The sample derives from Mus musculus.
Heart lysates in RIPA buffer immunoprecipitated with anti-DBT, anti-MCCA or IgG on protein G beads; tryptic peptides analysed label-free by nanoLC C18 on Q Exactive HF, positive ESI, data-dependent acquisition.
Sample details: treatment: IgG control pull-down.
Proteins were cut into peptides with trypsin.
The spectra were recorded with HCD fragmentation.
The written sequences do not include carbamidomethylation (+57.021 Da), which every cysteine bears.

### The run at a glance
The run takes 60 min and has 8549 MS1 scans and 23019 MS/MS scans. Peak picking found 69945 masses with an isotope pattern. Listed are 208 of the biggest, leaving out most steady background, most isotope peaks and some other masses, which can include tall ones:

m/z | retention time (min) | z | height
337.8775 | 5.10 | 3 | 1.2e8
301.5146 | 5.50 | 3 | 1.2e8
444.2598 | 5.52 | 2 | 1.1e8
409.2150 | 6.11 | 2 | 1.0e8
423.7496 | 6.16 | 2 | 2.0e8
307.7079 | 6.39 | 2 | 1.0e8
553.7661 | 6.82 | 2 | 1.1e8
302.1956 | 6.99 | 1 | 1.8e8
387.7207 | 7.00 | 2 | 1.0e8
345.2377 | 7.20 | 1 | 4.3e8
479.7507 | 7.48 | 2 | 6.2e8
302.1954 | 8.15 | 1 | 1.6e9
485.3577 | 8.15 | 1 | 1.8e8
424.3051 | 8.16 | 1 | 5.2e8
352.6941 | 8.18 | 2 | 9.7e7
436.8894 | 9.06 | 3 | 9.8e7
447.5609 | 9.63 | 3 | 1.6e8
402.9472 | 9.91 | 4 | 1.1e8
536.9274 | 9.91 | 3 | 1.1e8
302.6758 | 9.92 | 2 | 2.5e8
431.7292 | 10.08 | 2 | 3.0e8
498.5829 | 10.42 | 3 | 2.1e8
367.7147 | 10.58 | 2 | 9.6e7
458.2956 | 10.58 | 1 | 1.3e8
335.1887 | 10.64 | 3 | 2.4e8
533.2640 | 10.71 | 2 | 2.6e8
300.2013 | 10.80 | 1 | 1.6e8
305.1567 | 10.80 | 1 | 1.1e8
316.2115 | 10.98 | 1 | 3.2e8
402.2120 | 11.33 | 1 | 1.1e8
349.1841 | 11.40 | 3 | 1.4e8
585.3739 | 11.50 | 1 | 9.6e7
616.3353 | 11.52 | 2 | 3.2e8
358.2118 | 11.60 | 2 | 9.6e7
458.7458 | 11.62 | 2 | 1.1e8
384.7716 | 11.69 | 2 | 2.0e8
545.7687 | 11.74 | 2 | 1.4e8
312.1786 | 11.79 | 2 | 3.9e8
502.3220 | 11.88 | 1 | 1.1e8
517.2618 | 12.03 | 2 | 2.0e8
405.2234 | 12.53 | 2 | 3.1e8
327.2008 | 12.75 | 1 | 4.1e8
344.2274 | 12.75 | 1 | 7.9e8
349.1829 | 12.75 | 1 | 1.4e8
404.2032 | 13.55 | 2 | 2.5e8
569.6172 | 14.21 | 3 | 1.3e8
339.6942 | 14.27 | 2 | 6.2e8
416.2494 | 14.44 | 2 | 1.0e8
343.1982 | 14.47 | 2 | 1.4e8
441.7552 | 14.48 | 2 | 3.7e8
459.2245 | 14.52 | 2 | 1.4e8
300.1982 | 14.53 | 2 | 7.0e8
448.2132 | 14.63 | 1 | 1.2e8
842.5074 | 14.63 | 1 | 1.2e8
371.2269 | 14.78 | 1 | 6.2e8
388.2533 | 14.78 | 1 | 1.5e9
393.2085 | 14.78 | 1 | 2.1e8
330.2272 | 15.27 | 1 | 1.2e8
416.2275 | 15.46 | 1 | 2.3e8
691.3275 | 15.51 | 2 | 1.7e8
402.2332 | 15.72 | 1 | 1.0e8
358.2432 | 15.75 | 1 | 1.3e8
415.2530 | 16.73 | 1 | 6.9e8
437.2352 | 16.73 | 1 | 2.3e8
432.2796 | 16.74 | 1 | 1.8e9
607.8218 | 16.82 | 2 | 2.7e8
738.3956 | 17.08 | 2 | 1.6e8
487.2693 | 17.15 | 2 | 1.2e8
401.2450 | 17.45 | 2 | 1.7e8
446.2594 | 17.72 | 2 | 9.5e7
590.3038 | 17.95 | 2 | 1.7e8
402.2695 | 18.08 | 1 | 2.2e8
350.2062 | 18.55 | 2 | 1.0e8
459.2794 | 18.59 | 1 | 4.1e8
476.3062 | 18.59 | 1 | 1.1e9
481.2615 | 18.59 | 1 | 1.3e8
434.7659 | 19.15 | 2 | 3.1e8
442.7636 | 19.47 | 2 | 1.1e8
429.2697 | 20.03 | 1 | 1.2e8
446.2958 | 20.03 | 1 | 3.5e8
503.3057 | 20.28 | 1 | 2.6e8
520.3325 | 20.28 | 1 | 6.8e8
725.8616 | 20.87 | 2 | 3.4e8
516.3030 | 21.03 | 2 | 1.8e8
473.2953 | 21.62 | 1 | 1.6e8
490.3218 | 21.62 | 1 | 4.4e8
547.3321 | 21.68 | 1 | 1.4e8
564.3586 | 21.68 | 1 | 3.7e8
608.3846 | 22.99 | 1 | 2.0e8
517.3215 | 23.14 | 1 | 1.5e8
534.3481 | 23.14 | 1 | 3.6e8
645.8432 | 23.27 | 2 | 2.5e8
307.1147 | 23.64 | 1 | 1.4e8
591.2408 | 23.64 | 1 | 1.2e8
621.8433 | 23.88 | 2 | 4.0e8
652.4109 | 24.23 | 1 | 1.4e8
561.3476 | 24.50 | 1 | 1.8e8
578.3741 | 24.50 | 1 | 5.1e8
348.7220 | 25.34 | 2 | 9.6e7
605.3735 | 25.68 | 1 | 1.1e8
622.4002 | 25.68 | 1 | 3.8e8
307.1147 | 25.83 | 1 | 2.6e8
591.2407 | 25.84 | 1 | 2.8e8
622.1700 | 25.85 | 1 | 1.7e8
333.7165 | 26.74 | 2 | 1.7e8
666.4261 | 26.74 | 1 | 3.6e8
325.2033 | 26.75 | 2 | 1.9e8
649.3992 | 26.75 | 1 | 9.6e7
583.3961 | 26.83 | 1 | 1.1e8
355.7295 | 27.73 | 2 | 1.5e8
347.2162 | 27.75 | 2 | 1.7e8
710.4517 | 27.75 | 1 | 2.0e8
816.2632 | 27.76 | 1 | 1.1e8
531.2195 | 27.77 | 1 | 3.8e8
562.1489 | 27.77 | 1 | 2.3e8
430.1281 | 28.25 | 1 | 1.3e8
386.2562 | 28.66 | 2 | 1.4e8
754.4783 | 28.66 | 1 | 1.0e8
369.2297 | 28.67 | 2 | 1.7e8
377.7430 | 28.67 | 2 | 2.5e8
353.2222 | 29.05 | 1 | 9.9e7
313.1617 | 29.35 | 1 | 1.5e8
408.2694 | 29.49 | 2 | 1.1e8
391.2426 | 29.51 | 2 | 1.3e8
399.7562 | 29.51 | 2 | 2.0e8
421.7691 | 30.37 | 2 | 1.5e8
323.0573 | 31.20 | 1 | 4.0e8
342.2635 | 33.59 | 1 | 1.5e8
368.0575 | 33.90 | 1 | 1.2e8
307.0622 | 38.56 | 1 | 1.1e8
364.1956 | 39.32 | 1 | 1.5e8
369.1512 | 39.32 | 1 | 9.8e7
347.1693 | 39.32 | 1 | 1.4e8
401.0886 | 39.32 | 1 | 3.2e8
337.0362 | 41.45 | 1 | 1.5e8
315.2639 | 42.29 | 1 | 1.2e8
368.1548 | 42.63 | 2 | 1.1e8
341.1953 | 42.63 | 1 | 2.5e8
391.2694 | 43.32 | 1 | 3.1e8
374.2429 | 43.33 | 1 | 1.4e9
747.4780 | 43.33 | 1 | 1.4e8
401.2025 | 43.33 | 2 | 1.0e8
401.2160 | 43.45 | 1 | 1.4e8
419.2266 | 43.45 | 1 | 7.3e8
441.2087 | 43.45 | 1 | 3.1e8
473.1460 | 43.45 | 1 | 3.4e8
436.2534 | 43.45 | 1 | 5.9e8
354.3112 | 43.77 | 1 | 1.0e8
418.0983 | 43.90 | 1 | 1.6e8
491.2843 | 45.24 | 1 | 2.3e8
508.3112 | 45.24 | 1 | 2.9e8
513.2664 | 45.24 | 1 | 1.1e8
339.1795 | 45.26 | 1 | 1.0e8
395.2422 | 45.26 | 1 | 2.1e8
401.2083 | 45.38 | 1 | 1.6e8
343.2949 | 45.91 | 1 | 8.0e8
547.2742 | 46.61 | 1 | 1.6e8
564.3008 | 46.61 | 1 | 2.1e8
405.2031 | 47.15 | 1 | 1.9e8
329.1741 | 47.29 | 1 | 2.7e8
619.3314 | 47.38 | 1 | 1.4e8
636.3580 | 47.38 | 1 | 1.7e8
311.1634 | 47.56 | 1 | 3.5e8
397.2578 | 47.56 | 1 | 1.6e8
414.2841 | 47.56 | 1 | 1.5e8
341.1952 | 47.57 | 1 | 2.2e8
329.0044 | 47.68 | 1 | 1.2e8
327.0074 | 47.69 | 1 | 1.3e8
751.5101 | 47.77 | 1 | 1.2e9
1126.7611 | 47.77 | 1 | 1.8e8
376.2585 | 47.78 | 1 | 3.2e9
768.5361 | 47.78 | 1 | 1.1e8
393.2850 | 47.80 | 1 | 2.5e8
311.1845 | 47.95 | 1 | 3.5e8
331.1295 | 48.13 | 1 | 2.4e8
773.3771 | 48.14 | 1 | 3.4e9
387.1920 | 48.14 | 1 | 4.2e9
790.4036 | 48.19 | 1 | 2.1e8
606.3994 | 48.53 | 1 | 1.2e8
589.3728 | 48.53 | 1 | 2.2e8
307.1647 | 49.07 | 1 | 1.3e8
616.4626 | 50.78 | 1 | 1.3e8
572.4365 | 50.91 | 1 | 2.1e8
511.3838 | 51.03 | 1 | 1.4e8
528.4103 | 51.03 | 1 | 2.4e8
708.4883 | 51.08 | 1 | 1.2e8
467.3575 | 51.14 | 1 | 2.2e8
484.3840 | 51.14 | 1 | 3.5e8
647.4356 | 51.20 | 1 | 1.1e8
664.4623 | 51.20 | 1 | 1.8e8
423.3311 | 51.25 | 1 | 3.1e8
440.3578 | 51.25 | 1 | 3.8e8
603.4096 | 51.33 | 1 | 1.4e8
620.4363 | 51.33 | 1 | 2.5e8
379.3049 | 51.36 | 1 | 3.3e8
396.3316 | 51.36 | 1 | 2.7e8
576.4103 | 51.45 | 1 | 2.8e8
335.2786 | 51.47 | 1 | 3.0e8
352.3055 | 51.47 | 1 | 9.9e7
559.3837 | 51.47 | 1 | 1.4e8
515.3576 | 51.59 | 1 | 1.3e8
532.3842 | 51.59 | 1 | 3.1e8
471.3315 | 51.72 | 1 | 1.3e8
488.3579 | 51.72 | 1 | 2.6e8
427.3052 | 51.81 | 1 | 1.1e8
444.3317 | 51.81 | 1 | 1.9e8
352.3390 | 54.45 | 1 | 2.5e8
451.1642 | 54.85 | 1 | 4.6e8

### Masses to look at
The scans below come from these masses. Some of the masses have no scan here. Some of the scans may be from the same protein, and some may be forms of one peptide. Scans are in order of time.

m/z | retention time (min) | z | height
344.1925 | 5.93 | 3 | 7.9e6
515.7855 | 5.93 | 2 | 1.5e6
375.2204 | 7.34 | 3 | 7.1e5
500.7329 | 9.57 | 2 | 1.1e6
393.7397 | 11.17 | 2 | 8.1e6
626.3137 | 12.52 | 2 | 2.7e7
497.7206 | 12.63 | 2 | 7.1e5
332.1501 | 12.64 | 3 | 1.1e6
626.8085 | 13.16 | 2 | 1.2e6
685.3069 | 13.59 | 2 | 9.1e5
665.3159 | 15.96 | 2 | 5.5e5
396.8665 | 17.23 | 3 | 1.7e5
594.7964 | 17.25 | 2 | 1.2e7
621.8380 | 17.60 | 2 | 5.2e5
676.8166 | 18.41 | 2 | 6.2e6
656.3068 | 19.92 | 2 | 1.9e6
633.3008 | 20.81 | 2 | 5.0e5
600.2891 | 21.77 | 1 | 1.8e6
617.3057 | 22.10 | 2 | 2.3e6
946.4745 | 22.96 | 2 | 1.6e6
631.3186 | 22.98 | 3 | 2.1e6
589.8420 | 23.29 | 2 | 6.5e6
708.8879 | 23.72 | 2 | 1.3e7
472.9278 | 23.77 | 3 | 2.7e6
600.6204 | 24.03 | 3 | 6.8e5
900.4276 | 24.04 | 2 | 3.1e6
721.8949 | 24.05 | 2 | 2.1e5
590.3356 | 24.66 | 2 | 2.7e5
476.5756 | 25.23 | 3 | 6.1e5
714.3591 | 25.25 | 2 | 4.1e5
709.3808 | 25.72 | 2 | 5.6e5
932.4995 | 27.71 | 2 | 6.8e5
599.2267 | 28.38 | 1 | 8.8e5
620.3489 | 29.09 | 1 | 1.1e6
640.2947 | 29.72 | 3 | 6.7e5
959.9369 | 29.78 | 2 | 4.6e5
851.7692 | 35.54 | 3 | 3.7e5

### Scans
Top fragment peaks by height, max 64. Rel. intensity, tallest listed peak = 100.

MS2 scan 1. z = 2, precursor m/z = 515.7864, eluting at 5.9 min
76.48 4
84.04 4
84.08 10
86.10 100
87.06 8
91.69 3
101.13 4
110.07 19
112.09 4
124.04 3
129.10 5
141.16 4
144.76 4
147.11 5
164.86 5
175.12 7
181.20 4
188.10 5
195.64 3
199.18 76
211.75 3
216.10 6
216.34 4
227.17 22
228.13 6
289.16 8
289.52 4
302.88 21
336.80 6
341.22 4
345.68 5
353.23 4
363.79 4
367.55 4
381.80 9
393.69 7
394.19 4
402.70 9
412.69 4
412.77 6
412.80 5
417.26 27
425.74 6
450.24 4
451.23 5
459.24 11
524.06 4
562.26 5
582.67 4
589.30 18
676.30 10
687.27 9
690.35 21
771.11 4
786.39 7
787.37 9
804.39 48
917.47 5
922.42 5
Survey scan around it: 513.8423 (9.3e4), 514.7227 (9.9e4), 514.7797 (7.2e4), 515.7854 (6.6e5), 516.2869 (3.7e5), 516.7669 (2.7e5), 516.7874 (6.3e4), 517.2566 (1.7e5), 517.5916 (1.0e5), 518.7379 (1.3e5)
Assignment: LLNTGDNRK 99%
From: Small ribosomal subunit protein mS39 (Ptcd3, Q14C51)
Annotated peaks:
  84.08 imm(K-NH3)
  86.10 imm(L/I)
  87.06 imm(N)
  112.09 imm(R-NH3)
  129.10 y_1-H2O
  147.11 y_1
  188.10 int. NT-CO
  199.18 a_2
  216.10 int. NT
  227.17 b_2
  228.13 int. LN
  341.22 b_3
  345.68 y_6++
  393.69 y_7-H2O++
  394.19 y_7-NH3++
  402.70 y_7++
  417.26 y_3
  450.24 y_8-H2O++
  459.24 y_8++
  589.30 y_5
  690.35 y_6
  786.39 y_7-H2O
  787.37 y_7-NH3
  804.39 y_7
  917.47 y_8

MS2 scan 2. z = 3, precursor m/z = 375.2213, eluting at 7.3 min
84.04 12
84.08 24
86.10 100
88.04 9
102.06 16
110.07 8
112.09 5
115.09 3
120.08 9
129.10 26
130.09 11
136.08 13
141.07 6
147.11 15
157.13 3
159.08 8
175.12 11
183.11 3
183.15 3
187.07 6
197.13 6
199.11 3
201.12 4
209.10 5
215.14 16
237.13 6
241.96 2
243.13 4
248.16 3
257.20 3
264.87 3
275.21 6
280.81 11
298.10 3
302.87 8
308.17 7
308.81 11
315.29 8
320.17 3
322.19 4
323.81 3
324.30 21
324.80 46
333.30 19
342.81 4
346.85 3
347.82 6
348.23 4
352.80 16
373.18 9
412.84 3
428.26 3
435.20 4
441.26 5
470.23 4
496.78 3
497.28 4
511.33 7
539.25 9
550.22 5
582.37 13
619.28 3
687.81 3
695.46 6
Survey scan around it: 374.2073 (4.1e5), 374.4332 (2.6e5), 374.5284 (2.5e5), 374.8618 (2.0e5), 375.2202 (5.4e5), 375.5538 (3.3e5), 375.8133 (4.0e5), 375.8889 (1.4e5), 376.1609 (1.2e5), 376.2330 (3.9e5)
Assignment: LQ(deam)GEIAHVKK 99%
From: Keratin, type II cytoskeletal 2 epidermal (KRT2, P35908, Homo sapiens) (or a close relative), a common contaminant
Annotated peaks:
  84.04 imm(E-H2O)
  84.08 imm(K-NH3)
  86.10 imm(L/I)
  102.06 imm(E)
  110.07 imm(H)
  129.10 y_1-H2O
  130.09 y_1-NH3
  147.11 y_1
  215.14 a_2
  243.13 b_2
  257.20 y_2-H2O
  275.21 y_2
  308.17 int. AHV
  322.19 int. IAH
  348.23 y_6++
  441.26 y_8++
  496.78 y_9-H2O++
  497.28 y_9-H2O++ 13C
  511.33 y_4
  582.37 y_5
  695.46 y_6

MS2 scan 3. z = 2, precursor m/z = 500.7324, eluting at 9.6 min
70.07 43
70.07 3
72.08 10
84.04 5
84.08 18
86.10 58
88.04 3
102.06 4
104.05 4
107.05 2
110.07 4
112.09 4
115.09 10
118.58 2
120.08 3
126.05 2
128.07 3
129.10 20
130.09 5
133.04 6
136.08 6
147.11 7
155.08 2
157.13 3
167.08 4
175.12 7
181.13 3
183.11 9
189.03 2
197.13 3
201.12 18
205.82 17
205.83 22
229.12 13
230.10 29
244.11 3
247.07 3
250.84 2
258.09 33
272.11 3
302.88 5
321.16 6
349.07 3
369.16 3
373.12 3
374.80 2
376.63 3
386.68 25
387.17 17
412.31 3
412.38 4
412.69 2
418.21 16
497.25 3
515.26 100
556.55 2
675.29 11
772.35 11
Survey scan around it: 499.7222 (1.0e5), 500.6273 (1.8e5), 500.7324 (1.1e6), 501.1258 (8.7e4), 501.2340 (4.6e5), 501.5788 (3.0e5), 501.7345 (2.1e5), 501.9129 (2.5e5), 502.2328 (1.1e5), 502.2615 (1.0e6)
Assignment: unassigned

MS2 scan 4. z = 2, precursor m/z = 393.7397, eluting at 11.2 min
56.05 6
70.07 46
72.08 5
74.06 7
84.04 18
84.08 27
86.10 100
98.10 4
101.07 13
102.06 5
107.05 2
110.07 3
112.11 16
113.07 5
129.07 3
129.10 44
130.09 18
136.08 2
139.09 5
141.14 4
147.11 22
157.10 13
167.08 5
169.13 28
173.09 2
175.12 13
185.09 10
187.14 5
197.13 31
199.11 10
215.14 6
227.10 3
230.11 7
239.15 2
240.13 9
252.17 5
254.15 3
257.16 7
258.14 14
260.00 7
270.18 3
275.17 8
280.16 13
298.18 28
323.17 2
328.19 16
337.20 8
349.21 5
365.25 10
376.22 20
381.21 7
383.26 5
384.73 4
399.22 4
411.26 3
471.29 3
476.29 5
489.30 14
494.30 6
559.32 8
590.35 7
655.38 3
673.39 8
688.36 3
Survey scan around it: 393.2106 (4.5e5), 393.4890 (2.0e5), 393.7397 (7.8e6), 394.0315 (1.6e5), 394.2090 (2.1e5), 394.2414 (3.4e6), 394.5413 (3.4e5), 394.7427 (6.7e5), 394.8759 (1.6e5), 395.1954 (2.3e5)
Assignment: unidentified

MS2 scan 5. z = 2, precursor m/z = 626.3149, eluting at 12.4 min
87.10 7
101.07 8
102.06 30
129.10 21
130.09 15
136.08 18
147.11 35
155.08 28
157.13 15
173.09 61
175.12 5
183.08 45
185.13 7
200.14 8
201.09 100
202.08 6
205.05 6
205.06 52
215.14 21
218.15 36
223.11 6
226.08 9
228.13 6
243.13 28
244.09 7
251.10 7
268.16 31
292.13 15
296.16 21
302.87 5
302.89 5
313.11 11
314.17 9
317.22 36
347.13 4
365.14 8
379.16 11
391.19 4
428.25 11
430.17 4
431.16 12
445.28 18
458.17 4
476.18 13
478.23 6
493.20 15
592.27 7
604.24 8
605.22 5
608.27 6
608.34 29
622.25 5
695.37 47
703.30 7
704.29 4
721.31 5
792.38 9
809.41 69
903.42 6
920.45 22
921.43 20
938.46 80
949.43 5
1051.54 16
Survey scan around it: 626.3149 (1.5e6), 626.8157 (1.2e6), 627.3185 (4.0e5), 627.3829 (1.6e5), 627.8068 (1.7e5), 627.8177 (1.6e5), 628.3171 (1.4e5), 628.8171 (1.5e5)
Assignment: EAIENSYQVAK 99%
From: Carnitine O-palmitoyltransferase 1, muscle isoform (Cpt1b, Q924X2)
Annotated peaks:
  101.07 imm(Q)
  102.06 a_1
  129.10 y_1-H2O
  130.09 y_1-NH3
  136.08 imm(Y)
  147.11 y_1
  157.13 int. AI-CO
  173.09 a_2
  183.08 b_2-H2O
  185.13 int. AI
  200.14 y_2-H2O
  201.09 b_2
  202.08 int. NS
  215.14 int. IE-CO
  218.15 y_2
  223.11 int. SY-CO
  226.08 int. EN-H2O
  228.13 int. QV
  243.13 int. IE
  244.09 int. EN
  251.10 int. SY
  292.13 int. YQ
  296.16 b_3-H2O
  314.17 b_3
  317.22 y_3
  347.13 int. NSY-H2O
  365.14 int. NSY
  379.16 int. SYQ
  391.19 int. YQV
  428.25 y_4-NH3
  445.28 y_4
  478.23 int. SYQV
  493.20 int. NSYQ
  608.34 y_5
  695.37 y_6
  792.38 y_7-NH3
  809.41 y_7
  920.45 y_8-H2O
  921.43 y_8-NH3
  938.46 y_8
  1051.54 y_9

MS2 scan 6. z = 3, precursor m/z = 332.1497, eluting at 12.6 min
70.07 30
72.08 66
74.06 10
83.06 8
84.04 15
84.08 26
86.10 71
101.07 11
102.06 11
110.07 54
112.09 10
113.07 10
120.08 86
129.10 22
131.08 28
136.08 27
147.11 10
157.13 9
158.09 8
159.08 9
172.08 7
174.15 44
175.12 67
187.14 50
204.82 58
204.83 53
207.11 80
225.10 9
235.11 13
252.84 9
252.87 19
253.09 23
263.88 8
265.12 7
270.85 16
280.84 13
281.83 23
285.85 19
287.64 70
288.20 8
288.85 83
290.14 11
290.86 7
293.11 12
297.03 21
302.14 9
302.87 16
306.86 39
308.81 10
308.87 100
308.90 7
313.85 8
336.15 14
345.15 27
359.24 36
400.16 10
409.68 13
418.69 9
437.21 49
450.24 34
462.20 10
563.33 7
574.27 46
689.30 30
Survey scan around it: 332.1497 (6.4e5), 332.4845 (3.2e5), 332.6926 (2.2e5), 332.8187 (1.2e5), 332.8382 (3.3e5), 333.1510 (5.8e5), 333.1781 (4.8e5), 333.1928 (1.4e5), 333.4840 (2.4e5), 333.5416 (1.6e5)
Assignment: ASFN(deam)HFDR 99%
From: Alpha-actinin-2 (Actn2, Q9JI91) (or a close relative)
Annotated peaks:
  110.07 imm(H)
  112.09 imm(R-NH3)
  120.08 imm(F)
  131.08 a_2
  158.09 y_1-NH3
  159.08 b_2
  175.12 y_1
  287.64 y_4++
  290.14 y_2
  336.15 y_5-H2O++
  345.15 y_5++
  400.16 int. FN(deam)H
  409.68 y_6-H2O++
  418.69 y_6++
  437.21 y_3
  462.20 y_7++
  574.27 y_4
  689.30 y_5

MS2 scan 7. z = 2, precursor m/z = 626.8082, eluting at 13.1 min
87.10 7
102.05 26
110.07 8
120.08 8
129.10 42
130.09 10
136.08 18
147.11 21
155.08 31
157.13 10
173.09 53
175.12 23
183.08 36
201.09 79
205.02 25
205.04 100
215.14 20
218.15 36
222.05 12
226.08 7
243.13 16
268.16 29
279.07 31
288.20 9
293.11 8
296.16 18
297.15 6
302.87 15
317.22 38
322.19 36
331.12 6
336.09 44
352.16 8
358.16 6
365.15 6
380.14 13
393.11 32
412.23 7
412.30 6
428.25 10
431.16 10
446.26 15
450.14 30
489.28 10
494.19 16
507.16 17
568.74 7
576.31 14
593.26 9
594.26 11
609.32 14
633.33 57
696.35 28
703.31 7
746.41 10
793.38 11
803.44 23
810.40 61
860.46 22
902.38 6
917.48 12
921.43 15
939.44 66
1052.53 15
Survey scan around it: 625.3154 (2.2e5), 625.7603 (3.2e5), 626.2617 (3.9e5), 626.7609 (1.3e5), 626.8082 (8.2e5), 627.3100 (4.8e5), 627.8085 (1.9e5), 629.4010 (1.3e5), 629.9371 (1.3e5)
Compared with scan 5, the neutral mass is about 0.99 Da heavier. The peaks in common include that scan's b_2, y_1, y_2 and y_3. Moved by the same mass: that scan's y_4 to 446.26, y_5 to 609.32, y_6 to 696.35, y_7 to 810.40, y_8 to 939.44.
Assignment: EAIENSYQ(deam)VAK 99%
From: Carnitine O-palmitoyltransferase 1, muscle isoform (Cpt1b, Q924X2)
Annotated peaks:
  102.05 a_1
  129.10 y_1-H2O
  130.09 y_1-NH3
  136.08 imm(Y)
  147.11 y_1
  173.09 a_2
  183.08 b_2-H2O
  201.09 b_2
  218.15 y_2
  296.16 b_3-H2O
  317.22 y_3
  331.12 int. ENS
  365.15 int. NSY
  380.14 int. SYQ(deam)
  428.25 y_4-H2O
  446.26 y_4
  494.19 int. ENSY
  609.32 y_5
  696.35 y_6
  793.38 y_7-NH3
  810.40 y_7
  921.43 y_8-H2O
  939.44 y_8
  1052.53 y_9

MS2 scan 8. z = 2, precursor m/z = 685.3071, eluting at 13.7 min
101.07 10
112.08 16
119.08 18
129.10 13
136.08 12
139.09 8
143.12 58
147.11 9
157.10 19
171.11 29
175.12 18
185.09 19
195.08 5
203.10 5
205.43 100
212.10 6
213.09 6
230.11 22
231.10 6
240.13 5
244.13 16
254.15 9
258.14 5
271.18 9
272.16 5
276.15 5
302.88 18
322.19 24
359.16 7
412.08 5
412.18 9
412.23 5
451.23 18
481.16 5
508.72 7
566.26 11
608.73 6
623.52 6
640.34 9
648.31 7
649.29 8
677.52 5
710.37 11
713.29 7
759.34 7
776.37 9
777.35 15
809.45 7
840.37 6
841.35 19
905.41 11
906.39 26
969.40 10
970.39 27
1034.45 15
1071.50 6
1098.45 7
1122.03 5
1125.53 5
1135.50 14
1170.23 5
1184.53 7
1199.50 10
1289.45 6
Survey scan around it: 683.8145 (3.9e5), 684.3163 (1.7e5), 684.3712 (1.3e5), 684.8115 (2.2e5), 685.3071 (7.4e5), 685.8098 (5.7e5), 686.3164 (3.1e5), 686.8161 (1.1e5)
Assignment: GITQEQM(ox)N(deam)EFR 99%
From: Alpha-actinin-2 (Actn2, Q9JI91)
Annotated peaks:
  101.07 imm(Q)
  143.12 a_2
  171.11 b_2
  175.12 y_1
  254.15 b_3-H2O
  272.16 b_3
  322.19 y_2
  359.16 int. TQE
  412.18 y_6-H2O++
  451.23 y_3
  566.26 y_4
  649.29 y_5-CH4SO
  713.29 y_5
  777.35 y_6-CH4SO
  841.35 y_6
  906.39 y_7-CH4SO
  970.39 y_7
  1034.45 y_8-CH4SO
  1098.45 y_8
  1135.50 y_9-CH4SO
  1199.50 y_9

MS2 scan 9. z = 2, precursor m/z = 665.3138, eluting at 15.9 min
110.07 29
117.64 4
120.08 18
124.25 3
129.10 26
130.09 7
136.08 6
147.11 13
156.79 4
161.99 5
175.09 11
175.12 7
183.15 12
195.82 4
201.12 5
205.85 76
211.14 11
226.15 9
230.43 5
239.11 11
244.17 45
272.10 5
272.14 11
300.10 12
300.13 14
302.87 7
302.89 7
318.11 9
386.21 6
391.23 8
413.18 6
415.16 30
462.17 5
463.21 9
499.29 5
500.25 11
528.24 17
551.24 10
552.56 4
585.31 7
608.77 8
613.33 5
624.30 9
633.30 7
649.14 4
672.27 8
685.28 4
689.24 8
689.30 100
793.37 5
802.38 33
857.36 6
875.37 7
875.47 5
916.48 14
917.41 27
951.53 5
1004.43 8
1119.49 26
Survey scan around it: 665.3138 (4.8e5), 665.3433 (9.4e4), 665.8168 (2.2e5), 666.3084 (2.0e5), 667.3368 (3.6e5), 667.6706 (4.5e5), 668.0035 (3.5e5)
Assignment: LPW(ox)DIPEQCR 90%
From: Carnitine O-palmitoyltransferase 1, muscle isoform (Cpt1b, Q924X2)
Annotated peaks:
  175.12 y_1
  183.15 a_2
  211.14 b_2
  415.16 int. PW(ox)D
  463.21 y_3
  500.25 a_4
  528.24 b_4
  551.24 y_8-H2O++
  608.77 y_9++
  672.27 y_5-NH3
  689.30 y_5
  802.38 y_6
  917.41 y_7
  1119.49 y_8

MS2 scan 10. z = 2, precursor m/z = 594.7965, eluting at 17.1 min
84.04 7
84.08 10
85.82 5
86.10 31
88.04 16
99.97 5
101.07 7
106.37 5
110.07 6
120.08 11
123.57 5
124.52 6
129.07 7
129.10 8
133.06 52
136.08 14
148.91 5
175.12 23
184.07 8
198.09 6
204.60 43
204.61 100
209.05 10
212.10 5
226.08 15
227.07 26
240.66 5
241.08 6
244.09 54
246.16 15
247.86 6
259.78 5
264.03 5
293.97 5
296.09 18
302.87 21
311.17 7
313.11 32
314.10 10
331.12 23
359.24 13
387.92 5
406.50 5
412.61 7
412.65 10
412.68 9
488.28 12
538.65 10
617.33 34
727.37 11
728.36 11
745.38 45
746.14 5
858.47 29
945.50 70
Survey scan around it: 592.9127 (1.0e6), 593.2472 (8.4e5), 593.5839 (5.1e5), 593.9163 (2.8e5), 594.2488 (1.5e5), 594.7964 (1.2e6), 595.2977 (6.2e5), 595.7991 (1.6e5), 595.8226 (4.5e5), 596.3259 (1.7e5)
Assignment: DQSLQEELAR 99%
From: Alpha-actinin-2 (Actn2, Q9JI91)
Annotated peaks:
  84.04 imm(E-H2O)
  86.10 imm(L/I)
  88.04 a_1
  101.07 imm(Q)
  175.12 y_1
  226.08 b_2-H2O
  227.07 b_2-NH3
  244.09 b_2
  246.16 y_2
  313.11 b_3-H2O
  314.10 b_3-NH3
  331.12 b_3
  359.24 y_3
  488.28 y_4
  617.33 y_5
  727.37 y_6-H2O
  728.36 y_6-NH3
  745.38 y_6
  858.47 y_7
  945.50 y_8

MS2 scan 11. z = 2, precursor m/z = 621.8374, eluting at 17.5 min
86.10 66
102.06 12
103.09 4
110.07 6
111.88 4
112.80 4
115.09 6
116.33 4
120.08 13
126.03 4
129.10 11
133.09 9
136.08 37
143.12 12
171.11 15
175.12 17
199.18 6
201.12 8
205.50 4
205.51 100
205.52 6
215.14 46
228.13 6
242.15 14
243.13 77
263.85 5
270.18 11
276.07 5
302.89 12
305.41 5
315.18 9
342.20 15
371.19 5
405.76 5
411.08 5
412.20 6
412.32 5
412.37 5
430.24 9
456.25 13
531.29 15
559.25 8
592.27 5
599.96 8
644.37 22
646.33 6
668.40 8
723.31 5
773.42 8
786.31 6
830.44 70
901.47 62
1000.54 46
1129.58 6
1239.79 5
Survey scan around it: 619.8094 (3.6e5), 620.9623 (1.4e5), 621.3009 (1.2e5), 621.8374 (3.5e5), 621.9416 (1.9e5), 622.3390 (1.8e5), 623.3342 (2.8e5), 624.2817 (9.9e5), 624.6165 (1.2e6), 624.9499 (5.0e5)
Assignment: LQ(deam)VAGEITTGPR 99%
From: Electrogenic aspartate/glutamate antiporter SLC25A12, mitochondrial (Slc25a12, Q8BH59) (or a close relative)
Annotated peaks:
  86.10 imm(L/I)
  102.06 imm(E)
  143.12 int. VA-CO
  171.11 int. VA
  175.12 y_1
  215.14 a_2
  228.13 int. VAG
  243.13 b_2
  342.20 b_3
  371.19 int. AGEI
  430.24 y_4
  531.29 y_5
  644.37 y_6
  773.42 y_7
  830.44 y_8
  901.47 y_9
  1000.54 y_10
  1129.58 y_11

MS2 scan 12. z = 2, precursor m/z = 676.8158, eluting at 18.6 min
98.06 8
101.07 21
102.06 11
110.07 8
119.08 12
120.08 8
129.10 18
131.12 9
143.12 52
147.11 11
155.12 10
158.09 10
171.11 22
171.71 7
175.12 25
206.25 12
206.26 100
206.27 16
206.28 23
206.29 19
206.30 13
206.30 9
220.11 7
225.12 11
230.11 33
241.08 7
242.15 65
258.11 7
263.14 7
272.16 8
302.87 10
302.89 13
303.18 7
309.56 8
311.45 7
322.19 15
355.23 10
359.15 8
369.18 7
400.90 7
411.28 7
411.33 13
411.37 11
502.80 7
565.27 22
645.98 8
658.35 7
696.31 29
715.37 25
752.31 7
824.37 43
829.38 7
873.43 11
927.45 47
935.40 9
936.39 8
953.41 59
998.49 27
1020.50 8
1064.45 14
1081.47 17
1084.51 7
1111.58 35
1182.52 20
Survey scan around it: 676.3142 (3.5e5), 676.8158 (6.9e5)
Relative to scan 8, the neutral mass is about 16.98 Da lighter. Shared peaks include that scan's b_2, b_3, y_1 and y_2. Shifted by that mass: that scan's y_5 to 696.31, y_6 to 824.37, y_7 to 953.41, y_8 to 1081.47, y_9 to 1182.52.
Assignment: GITQEQMNEFR 99%
From: Alpha-actinin-2 (Actn2, Q9JI91)
Annotated peaks:
  101.07 imm(Q)
  102.06 imm(E)
  120.08 imm(F)
  143.12 a_2
  158.09 y_1-NH3
  171.11 b_2
  175.12 y_1
  272.16 b_3
  322.19 y_2
  359.15 int. TQE
  565.27 y_4
  696.31 y_5
  824.37 y_6
  935.40 y_7-H2O
  936.39 y_7-NH3
  953.41 y_7
  1064.45 y_8-NH3
  1081.47 y_8
  1182.52 y_9

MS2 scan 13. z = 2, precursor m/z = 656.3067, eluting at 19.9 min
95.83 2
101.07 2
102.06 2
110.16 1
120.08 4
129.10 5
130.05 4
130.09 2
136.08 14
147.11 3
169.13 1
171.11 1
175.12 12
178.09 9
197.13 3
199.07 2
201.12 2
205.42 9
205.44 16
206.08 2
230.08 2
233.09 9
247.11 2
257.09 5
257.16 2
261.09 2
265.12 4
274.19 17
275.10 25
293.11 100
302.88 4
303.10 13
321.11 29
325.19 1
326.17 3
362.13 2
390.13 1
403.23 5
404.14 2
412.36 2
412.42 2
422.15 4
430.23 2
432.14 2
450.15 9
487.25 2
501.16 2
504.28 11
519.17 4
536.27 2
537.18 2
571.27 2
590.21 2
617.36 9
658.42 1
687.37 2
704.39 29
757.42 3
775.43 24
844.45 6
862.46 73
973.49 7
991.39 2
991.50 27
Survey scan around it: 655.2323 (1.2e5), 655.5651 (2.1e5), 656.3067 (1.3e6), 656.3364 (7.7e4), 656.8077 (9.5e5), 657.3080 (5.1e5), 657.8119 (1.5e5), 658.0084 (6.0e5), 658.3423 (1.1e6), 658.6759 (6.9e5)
Assignment: (ac)-DYESASLTEVR 80%; else other 20%
From: Alpha-actinin-2 (Actn2, Q9JI91), if the peptide is right
Annotated peaks:
  102.06 imm(E)
  130.05 a_1
  136.08 imm(Y)
  175.12 y_1
  201.12 int. SL
  257.16 y_2-NH3
  274.19 y_2
  293.11 a_2
  303.10 b_2-H2O
  321.11 b_2
  403.23 y_3
  422.15 a_3
  432.14 b_3-H2O
  450.15 b_3
  487.25 y_4-NH3
  504.28 y_4
  519.17 b_4-H2O
  537.18 b_4
  590.21 b_5-H2O
  617.36 y_5
  687.37 y_6-NH3
  704.39 y_6
  757.42 y_7-H2O
  775.43 y_7
  844.45 y_8-H2O
  862.46 y_8
  973.49 y_9-H2O
  991.50 y_9

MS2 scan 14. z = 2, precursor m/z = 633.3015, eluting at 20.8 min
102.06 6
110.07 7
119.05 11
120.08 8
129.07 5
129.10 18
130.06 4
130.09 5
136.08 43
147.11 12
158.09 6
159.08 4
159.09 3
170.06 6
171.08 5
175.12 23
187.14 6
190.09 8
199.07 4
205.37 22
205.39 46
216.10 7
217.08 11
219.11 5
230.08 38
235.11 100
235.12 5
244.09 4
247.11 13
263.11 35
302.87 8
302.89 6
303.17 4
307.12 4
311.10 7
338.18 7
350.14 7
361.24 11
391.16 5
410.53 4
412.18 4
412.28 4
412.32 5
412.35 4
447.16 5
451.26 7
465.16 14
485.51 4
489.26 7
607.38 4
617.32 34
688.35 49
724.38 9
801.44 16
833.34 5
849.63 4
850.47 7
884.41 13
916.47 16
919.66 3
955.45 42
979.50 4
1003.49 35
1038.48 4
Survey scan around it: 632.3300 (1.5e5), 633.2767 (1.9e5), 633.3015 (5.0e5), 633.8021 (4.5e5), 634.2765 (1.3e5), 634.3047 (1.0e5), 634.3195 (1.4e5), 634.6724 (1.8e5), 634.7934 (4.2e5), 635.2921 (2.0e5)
Assignment: M(diox)VSDIAGAWQR 85%; else other 15%
From: Alpha-actinin-2 (Actn2, Q9JI91)
Annotated peaks:
  129.07 int. AG
  158.09 y_1-NH3
  159.09 imm(W)
  175.12 y_1
  235.11 a_2
  263.11 b_2
  303.17 y_2
  350.14 b_3
  447.16 b_4-H2O
  465.16 b_4
  489.26 y_3
  617.32 y_5
  688.35 y_6
  801.44 y_7
  916.47 y_8
  1003.49 y_9

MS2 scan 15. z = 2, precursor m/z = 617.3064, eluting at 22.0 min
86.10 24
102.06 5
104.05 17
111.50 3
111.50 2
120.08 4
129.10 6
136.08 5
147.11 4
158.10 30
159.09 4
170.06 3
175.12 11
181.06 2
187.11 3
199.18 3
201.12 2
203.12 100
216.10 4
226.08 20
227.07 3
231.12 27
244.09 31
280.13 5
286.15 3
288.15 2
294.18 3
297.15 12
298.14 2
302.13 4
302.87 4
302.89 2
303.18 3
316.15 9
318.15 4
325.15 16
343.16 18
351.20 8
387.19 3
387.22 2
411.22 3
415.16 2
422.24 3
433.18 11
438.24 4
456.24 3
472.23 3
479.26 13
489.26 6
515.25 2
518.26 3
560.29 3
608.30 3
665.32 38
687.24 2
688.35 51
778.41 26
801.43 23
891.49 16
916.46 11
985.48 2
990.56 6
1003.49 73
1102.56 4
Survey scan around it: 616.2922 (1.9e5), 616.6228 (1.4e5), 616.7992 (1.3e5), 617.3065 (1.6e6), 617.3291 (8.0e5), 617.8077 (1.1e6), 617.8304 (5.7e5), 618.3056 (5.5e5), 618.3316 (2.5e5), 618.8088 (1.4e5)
Against scan 14, this peptide measures about 31.99 Da lighter. Shared peaks include scan 14's y_1, y_2, y_3, y_6, y_7, y_8 and y_9. Moved by the same mass: that scan's b_2 to 231.12, b_3 to 318.15, b_4 to 433.18.
Assignment: MVSDIAGAWQR 99%
From: Alpha-actinin-2 (Actn2, Q9JI91)
Annotated peaks:
  86.10 imm(L/I)
  104.05 imm(M)
  159.09 imm(W)
  175.12 y_1
  187.11 int. VS
  203.12 a_2
  231.12 b_2
  286.15 y_2-NH3
  298.14 int. SDI-H2O
  302.13 int. VSD
  303.18 y_2
  316.15 int. SDI
  318.15 b_3
  387.19 int. SDIA
  415.16 b_4-H2O
  433.18 b_4
  472.23 y_3-NH3
  489.26 y_3
  560.29 y_4
  608.30 p-H2O++
  688.35 y_6
  801.43 y_7
  916.46 y_8
  985.48 y_9-H2O
  1003.49 y_9
  1102.56 y_10
Probably co-isolated: ENVLIGEGAGFK, 2+, precursor 617.33. Ions: y_1 147.11, b_2 244.09, y_2 294.18, b_3 343.16, y_3 351.20, y_4 422.24, b_4 456.24, y_5 479.26, y_7 665.32, y_8 778.41, y_9 891.49, y_10 990.56

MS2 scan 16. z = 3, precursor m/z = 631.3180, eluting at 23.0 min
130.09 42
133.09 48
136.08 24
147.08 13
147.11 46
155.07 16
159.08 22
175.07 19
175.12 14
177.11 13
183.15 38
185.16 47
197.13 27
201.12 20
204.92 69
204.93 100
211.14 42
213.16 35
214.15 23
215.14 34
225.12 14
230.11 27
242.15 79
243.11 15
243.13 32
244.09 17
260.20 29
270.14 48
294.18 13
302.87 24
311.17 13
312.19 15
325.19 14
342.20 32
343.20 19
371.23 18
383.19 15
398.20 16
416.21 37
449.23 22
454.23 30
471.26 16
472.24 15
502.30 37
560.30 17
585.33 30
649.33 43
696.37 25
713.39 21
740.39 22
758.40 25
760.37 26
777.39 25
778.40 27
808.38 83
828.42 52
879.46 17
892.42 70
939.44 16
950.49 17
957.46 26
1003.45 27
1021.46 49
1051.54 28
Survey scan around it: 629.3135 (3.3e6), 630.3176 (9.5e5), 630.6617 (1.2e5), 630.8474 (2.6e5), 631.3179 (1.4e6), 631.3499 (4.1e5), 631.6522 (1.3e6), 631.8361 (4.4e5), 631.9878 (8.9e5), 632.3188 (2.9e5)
Assignment: SSIQITGALEDQM(ox)NQLK 99%
From: Alpha-actinin-2 (Actn2, Q9JI91)
Annotated peaks:
  130.09 y_1-NH3
  147.08 a_2
  147.11 y_1
  175.07 b_2
  230.11 int. TGA
  242.15 int. GAL
  260.20 y_2
  270.14 b_3-H2O
  325.19 int. QIT-H2O
  343.20 int. QIT
  371.23 y_3-NH3
  398.20 b_4-H2O
  416.21 b_4
  502.30 y_4
  585.33 y_5-CH4SO
  649.33 y_5
  713.39 y_6-CH4SO
  740.39 b_8-H2O
  758.40 b_8
  760.37 y_6-NH3
  777.39 y_6
  828.42 y_7-CH4SO
  892.42 y_7
  957.46 y_8-CH4SO
  1003.45 y_8-H2O
  1021.46 y_8

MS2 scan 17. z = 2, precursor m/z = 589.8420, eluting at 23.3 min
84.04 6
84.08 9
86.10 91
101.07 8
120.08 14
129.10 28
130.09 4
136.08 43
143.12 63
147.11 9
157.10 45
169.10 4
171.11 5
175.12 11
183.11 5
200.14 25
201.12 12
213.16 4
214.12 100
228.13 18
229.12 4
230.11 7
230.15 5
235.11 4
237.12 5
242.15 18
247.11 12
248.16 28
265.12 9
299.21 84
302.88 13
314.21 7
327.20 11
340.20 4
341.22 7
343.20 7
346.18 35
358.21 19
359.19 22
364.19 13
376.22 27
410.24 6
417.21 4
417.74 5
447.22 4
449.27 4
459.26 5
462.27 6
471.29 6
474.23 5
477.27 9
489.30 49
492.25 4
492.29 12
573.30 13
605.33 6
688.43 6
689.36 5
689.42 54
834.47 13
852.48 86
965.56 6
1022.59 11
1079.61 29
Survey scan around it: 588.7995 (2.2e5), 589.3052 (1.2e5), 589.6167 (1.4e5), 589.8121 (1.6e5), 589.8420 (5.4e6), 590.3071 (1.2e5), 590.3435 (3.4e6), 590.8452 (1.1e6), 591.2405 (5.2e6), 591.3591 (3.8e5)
Assignment: VGGIYTVLQTK 99%
From: Glycogen [starch] synthase, muscle (Gys1, Q9Z1E4)
Annotated peaks:
  84.04 imm(Q-NH3)
  84.08 imm(K-NH3)
  86.10 imm(L/I)
  101.07 imm(Q)
  129.10 a_2
  130.09 y_1-NH3
  136.08 imm(Y)
  143.12 int. GI-CO
  147.11 y_1
  157.10 b_2
  171.11 int. GI
  183.11 int. TV-H2O
  201.12 int. TV
  213.16 int. VL
  214.12 b_3
  228.13 int. GGI
  230.11 int. QT
  230.15 y_2-H2O
  237.12 int. YT-CO
  242.15 int. LQ
  247.11 int. YT-H2O
  248.16 y_2
  265.12 int. YT
  299.21 a_4
  314.21 int. TVL
  327.20 b_4
  341.22 int. VLQ
  343.20 int. LQT
  346.18 int. YTV-H2O
  358.21 y_3-H2O
  359.19 y_3-NH3
  364.19 int. YTV
  376.22 y_3
  417.74 y_7-H2O++
  471.29 y_4-H2O
  477.27 int. IYTV
  489.30 y_4
  573.30 b_6-H2O
  689.42 y_6
  834.47 y_7-H2O
  852.48 y_7
  965.56 y_8
  1022.59 y_9
  1079.61 y_10

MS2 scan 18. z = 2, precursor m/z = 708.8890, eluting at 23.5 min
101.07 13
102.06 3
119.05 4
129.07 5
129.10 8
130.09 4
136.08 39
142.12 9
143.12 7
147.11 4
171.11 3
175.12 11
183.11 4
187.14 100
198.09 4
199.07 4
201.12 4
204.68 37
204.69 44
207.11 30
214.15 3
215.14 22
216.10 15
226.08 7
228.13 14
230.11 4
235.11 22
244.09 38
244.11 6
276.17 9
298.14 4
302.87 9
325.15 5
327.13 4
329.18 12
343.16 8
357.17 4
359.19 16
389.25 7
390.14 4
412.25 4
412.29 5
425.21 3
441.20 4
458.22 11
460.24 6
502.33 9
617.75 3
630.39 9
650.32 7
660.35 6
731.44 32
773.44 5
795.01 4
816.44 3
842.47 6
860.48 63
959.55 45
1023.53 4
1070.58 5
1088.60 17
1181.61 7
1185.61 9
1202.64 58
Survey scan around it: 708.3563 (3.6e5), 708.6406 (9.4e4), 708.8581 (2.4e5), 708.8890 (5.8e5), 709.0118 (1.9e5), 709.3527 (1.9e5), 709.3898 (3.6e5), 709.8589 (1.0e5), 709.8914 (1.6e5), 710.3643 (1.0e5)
Assignment: TINEVETQILTR 99%
From: Alpha-actinin-2 (Actn2, Q9JI91)
Annotated peaks:
  101.07 imm(Q)
  102.06 imm(E)
  175.12 y_1
  187.14 a_2
  215.14 b_2
  216.10 int. NE-CO
  226.08 int. NE-H2O
  228.13 int. IN
  230.11 int. TQ
  244.09 int. NE
  276.17 y_2
  325.15 int. NEV-H2O
  329.18 b_3
  343.16 int. NEV
  357.17 int. INE
  389.25 y_3
  441.20 b_4-NH3
  458.22 b_4
  502.33 y_4
  630.39 y_5
  731.44 y_6
  842.47 y_7-H2O
  860.48 y_7
  959.55 y_8
  1070.58 y_9-H2O
  1088.60 y_9
  1185.61 y_10-NH3
  1202.64 y_10

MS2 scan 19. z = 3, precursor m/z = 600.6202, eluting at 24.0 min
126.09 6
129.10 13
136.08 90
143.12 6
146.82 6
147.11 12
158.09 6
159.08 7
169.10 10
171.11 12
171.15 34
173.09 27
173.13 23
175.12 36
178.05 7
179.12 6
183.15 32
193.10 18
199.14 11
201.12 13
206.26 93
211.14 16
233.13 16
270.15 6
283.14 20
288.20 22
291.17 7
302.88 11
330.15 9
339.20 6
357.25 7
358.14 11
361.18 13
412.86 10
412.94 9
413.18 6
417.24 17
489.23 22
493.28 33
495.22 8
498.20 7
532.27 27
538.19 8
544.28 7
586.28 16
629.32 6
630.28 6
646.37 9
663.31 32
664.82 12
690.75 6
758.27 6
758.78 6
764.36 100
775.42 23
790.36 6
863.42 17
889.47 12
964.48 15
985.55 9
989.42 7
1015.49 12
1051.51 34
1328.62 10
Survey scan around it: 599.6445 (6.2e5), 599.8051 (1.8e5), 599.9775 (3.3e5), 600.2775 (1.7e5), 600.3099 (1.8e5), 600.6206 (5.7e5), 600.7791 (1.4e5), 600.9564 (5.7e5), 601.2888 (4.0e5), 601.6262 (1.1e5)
Assignment: ISSSNPYSTVTMDELR 99%
From: Alpha-actinin-2 (Actn2, Q9JI91)
Annotated peaks:
  136.08 imm(Y)
  158.09 y_1-NH3
  173.13 a_2
  175.12 y_1
  201.12 b_2
  270.15 b_3-H2O
  288.20 y_2
  417.24 y_3
  489.23 b_5
  532.27 y_4
  586.28 b_6
  663.31 y_5
  764.36 y_6
  863.42 y_7
  964.48 y_8
  1051.51 y_9

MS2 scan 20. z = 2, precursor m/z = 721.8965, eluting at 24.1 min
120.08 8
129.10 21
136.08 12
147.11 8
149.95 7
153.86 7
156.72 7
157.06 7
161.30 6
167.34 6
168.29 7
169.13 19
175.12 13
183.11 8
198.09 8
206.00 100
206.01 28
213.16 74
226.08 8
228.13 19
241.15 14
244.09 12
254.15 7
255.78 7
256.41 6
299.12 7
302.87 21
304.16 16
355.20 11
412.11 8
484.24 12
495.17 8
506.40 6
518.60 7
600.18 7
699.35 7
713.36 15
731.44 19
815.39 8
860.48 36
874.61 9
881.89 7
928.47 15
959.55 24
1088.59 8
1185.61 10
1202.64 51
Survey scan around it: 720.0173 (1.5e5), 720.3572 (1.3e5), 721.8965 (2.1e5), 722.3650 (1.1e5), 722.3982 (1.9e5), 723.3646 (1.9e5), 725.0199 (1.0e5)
Relative to scan 18, this peptide measures about 26.01 Da heavier. The peaks in common include scan 18's y_1, y_6, y_7, y_8, y_9 and y_10. Moved by the same mass: that scan's b_2 to 241.15, b_3 to 355.20, b_4 to 484.24.
Assignment: (+26)-TINEVETQILTR 55%; else other 45%
From: Alpha-actinin-2 (Actn2, Q9JI91), if the peptide is right
Annotated peaks:
  175.12 y_1
  213.16 a_2
  241.15 b_2
  355.20 b_3
  484.24 b_4
  731.44 y_6
  860.48 y_7
  959.55 y_8
  1088.59 y_9
  1185.61 y_10-NH3
  1202.64 y_10

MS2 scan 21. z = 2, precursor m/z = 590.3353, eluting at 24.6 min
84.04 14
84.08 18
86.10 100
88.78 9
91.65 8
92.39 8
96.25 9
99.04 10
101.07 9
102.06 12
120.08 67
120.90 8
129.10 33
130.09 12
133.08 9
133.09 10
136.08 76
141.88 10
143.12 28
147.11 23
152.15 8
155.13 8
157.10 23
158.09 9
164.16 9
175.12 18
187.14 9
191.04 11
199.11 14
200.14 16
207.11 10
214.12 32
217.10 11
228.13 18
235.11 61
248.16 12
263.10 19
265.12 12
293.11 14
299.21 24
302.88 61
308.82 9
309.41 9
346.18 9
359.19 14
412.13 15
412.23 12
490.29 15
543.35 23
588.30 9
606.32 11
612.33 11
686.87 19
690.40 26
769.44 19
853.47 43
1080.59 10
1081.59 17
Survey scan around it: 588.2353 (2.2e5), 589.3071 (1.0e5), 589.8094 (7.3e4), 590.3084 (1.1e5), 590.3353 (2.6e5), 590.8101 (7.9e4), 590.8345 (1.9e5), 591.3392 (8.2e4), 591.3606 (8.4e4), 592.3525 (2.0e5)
Assignment: unassigned

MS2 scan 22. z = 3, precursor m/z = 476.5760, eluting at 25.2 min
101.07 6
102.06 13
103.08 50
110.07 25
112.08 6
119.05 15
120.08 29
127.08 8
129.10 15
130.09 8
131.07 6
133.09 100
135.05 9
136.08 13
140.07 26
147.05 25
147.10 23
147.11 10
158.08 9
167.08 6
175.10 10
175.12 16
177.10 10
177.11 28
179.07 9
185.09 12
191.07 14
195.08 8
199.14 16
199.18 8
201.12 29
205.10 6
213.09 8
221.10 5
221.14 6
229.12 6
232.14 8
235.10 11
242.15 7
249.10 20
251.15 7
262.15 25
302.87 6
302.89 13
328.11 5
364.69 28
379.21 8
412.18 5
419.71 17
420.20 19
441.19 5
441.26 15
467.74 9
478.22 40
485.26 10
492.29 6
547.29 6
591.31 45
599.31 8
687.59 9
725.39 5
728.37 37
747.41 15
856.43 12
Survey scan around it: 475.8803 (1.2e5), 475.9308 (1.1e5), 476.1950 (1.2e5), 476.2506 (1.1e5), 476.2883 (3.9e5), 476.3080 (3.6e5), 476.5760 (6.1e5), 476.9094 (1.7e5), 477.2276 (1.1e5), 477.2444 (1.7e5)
Assignment: ETDLLQHLSESR 99%
From: Carnitine O-palmitoyltransferase 1, muscle isoform (Cpt1b, Q924X2)
Annotated peaks:
  101.07 imm(Q)
  102.06 a_1
  110.07 imm(H)
  175.12 y_1
  213.09 b_2-H2O
  262.15 y_2
  328.11 b_3-H2O
  364.69 y_6++
  379.21 int. LQH
  419.71 y_7-H2O++
  420.20 y_7-NH3++
  441.19 b_4-H2O
  478.22 y_4
  485.26 y_8++
  492.29 int. LLQH
  591.31 y_5
  599.31 y_10++
  728.37 y_6
  856.43 y_7

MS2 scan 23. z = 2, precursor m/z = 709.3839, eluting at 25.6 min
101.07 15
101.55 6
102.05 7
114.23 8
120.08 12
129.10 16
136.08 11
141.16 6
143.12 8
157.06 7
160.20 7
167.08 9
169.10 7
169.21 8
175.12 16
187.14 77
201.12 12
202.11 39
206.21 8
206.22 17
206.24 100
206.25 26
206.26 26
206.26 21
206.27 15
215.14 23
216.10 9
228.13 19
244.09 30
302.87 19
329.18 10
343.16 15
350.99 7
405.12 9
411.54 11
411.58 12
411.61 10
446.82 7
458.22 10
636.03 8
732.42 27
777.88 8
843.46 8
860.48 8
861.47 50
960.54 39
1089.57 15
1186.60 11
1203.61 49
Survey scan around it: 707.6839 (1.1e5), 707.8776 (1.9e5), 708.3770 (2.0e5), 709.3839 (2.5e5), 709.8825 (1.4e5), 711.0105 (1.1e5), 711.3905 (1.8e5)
Compared with scan 18, this peptide measures about 0.99 Da heavier. Recurring here: that scan's b_2, b_3, b_4 and y_1. Moved by the same mass: that scan's y_6 to 732.42, y_7 to 861.47, y_8 to 960.54, y_9 to 1089.57, y_10 to 1203.61.
Assignment: TINEVETQ(deam)ILTR 90%
From: Alpha-actinin-2 (Actn2, Q9JI91)
Annotated peaks:
  102.05 imm(E)
  175.12 y_1
  187.14 a_2
  215.14 b_2
  329.18 b_3
  343.16 int. NEV
  458.22 b_4
  732.42 y_6
  861.47 y_7
  960.54 y_8
  1089.57 y_9
  1186.60 y_10-NH3
  1203.61 y_10

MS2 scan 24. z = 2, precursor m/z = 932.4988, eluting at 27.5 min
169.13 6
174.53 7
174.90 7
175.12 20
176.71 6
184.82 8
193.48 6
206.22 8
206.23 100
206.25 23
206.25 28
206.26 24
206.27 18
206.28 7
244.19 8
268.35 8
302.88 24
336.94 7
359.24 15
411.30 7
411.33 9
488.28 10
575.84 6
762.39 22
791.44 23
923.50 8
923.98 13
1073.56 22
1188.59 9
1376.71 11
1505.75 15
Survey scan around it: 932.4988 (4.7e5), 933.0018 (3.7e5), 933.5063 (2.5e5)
Relative to scan 10, the neutral mass is about 675.40 Da heavier. Shared peaks include scan 10's y_1, y_3 and y_4.
Assignment: (pyro)-QLVPVRDQSLQEELAR 90%
From: Alpha-actinin-2 (Actn2, Q9JI91)
Annotated peaks:
  175.12 y_1
  359.24 y_3
  488.28 y_4
  762.39 y_13-NH3++
  791.44 b_7
  923.50 p-H2O++
  923.98 p-NH3++
  1073.56 y_9
  1188.59 y_10
  1376.71 b_12
  1505.75 b_13

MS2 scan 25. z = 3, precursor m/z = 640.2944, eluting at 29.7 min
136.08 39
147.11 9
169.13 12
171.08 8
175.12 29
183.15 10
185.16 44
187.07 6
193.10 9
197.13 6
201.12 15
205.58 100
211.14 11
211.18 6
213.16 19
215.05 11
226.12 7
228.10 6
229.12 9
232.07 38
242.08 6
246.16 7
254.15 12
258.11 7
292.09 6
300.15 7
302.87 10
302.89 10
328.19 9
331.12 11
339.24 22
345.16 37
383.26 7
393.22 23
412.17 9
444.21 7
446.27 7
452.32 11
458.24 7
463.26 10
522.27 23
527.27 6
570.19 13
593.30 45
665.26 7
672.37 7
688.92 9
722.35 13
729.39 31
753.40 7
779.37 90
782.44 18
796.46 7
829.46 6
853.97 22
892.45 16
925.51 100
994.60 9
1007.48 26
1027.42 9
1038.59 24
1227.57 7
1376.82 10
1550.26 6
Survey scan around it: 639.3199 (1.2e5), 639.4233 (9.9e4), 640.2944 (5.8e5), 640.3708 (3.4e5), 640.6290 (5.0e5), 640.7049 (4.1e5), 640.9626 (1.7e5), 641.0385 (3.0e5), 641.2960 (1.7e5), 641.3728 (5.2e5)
Assignment: ACLISM(ox)GYDLGEAEFAR 99%
From: Alpha-actinin-2 (Actn2, Q9JI91)
Annotated peaks:
  136.08 imm(Y)
  175.12 y_1
  232.07 b_2
  246.16 y_2
  258.11 int. GEA
  292.09 int. SM(ox)G
  300.15 int. LGE
  345.16 b_3
  393.22 y_3
  458.24 b_4
  522.27 y_4
  527.27 b_5-H2O
  593.30 y_5
  722.35 y_6
  779.37 y_7
  892.45 y_8
  1007.48 y_9
  1027.42 b_9
  1227.57 y_11
Probably co-isolated: VLDSGAPIKIPVGPETLGR, 3+, precursor 640.37. Ions: b_2 213.16, b_3 328.19, y_4 446.27, y_6 672.37, y_7 729.39, y_9 925.51, b_10 994.60, y_10 1038.59, y_13 1376.82

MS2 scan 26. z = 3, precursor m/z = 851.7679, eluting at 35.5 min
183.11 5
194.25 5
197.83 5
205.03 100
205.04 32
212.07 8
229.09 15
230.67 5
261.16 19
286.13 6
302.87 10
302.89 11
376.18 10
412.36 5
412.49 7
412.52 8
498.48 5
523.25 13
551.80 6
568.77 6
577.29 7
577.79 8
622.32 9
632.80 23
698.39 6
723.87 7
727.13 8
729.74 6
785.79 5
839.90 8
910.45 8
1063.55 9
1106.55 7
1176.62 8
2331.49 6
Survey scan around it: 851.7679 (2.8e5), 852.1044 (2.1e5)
Assignment: NNIDKLEGDHQLIQEALVFDNK 99%
From: Alpha-actinin-2 (Actn2, Q9JI91)
Annotated peaks:
  212.07 b_2-NH3
  229.09 b_2
  261.16 y_2
  376.18 y_3
  523.25 y_4
  568.77 b_10++
  622.32 y_5
  632.80 b_11++
  698.39 b_6
  1063.55 y_9
  1106.55 y_19++
  1176.62 y_10

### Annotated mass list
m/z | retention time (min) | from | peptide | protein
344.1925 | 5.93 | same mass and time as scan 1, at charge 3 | LLNTGDNRK | Ptcd3
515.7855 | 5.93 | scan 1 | LLNTGDNRK | Ptcd3
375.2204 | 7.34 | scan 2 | LQ(deam)GEIAHVKK | KRT2 of Homo sapiens (or a close relative), a contaminant
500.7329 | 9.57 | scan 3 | unknown | -
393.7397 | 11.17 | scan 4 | unknown | -
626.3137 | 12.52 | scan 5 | EAIENSYQVAK | Cpt1b
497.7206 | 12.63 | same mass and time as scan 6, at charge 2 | ASFN(deam)HFDR | Actn2 (or a close relative)
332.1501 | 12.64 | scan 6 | ASFN(deam)HFDR | Actn2 (or a close relative)
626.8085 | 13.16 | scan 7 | EAIENSYQ(deam)VAK | Cpt1b
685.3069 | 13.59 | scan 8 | GITQEQM(ox)N(deam)EFR | Actn2
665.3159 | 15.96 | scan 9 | LPW(ox)DIPEQCR | Cpt1b
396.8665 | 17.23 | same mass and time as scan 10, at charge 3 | DQSLQEELAR | Actn2
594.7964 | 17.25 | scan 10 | DQSLQEELAR | Actn2
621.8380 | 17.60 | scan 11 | LQ(deam)VAGEITTGPR | Slc25a12 (or a close relative)
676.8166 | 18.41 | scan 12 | GITQEQMNEFR | Actn2
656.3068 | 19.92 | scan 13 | (ac)-DYESASLTEVR (uncertain) | Actn2, if the peptide is right
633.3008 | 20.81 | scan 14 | M(diox)VSDIAGAWQR | Actn2
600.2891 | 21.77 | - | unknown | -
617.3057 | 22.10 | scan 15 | MVSDIAGAWQR | Actn2
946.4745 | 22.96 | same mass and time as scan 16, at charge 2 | SSIQITGALEDQM(ox)NQLK | Actn2
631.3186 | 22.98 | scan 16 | SSIQITGALEDQM(ox)NQLK | Actn2
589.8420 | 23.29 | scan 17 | VGGIYTVLQTK | Gys1
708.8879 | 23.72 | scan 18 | TINEVETQILTR | Actn2
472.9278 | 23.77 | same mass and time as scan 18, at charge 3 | TINEVETQILTR | Actn2
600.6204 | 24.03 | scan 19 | ISSSNPYSTVTMDELR | Actn2
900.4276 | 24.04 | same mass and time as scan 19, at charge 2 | ISSSNPYSTVTMDELR | Actn2
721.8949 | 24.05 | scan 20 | (+26)-TINEVETQILTR (uncertain) | Actn2, if the peptide is right
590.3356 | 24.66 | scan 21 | unknown | -
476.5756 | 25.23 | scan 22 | ETDLLQHLSESR | Cpt1b
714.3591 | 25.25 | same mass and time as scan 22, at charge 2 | ETDLLQHLSESR | Cpt1b
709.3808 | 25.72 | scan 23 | TINEVETQ(deam)ILTR | Actn2
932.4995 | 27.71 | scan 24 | (pyro)-QLVPVRDQSLQEELAR | Actn2
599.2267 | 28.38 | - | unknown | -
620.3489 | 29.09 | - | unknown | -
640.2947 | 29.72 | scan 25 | ACLISM(ox)GYDLGEAEFAR | Actn2
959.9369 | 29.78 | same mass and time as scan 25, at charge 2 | ACLISM(ox)GYDLGEAEFAR | Actn2
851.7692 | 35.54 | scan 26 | NNIDKLEGDHQLIQEALVFDNK | Actn2

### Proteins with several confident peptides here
- Scans 5, 7, 9 and 22: 3 peptides of Carnitine O-palmitoyltransferase 1, muscle isoform (Cpt1b, Q924X2). These scans cover residues 322-333 and 518-538 of its 772 residues.
- Scans 6, 8, 10, 12, 14, 15, 16, 18, 19, 23, 24, 25 and 26: 10 peptides of Alpha-actinin-2 (Actn2, Q9JI91). These scans cover residues 367-377, 593-608, 616-631, 663-679, 690-711, 734-745, 749-767 and 780-796 of its 894 residues. 1 of the peptides could also come from a close relative. Scans 13 and 20 may belong here too.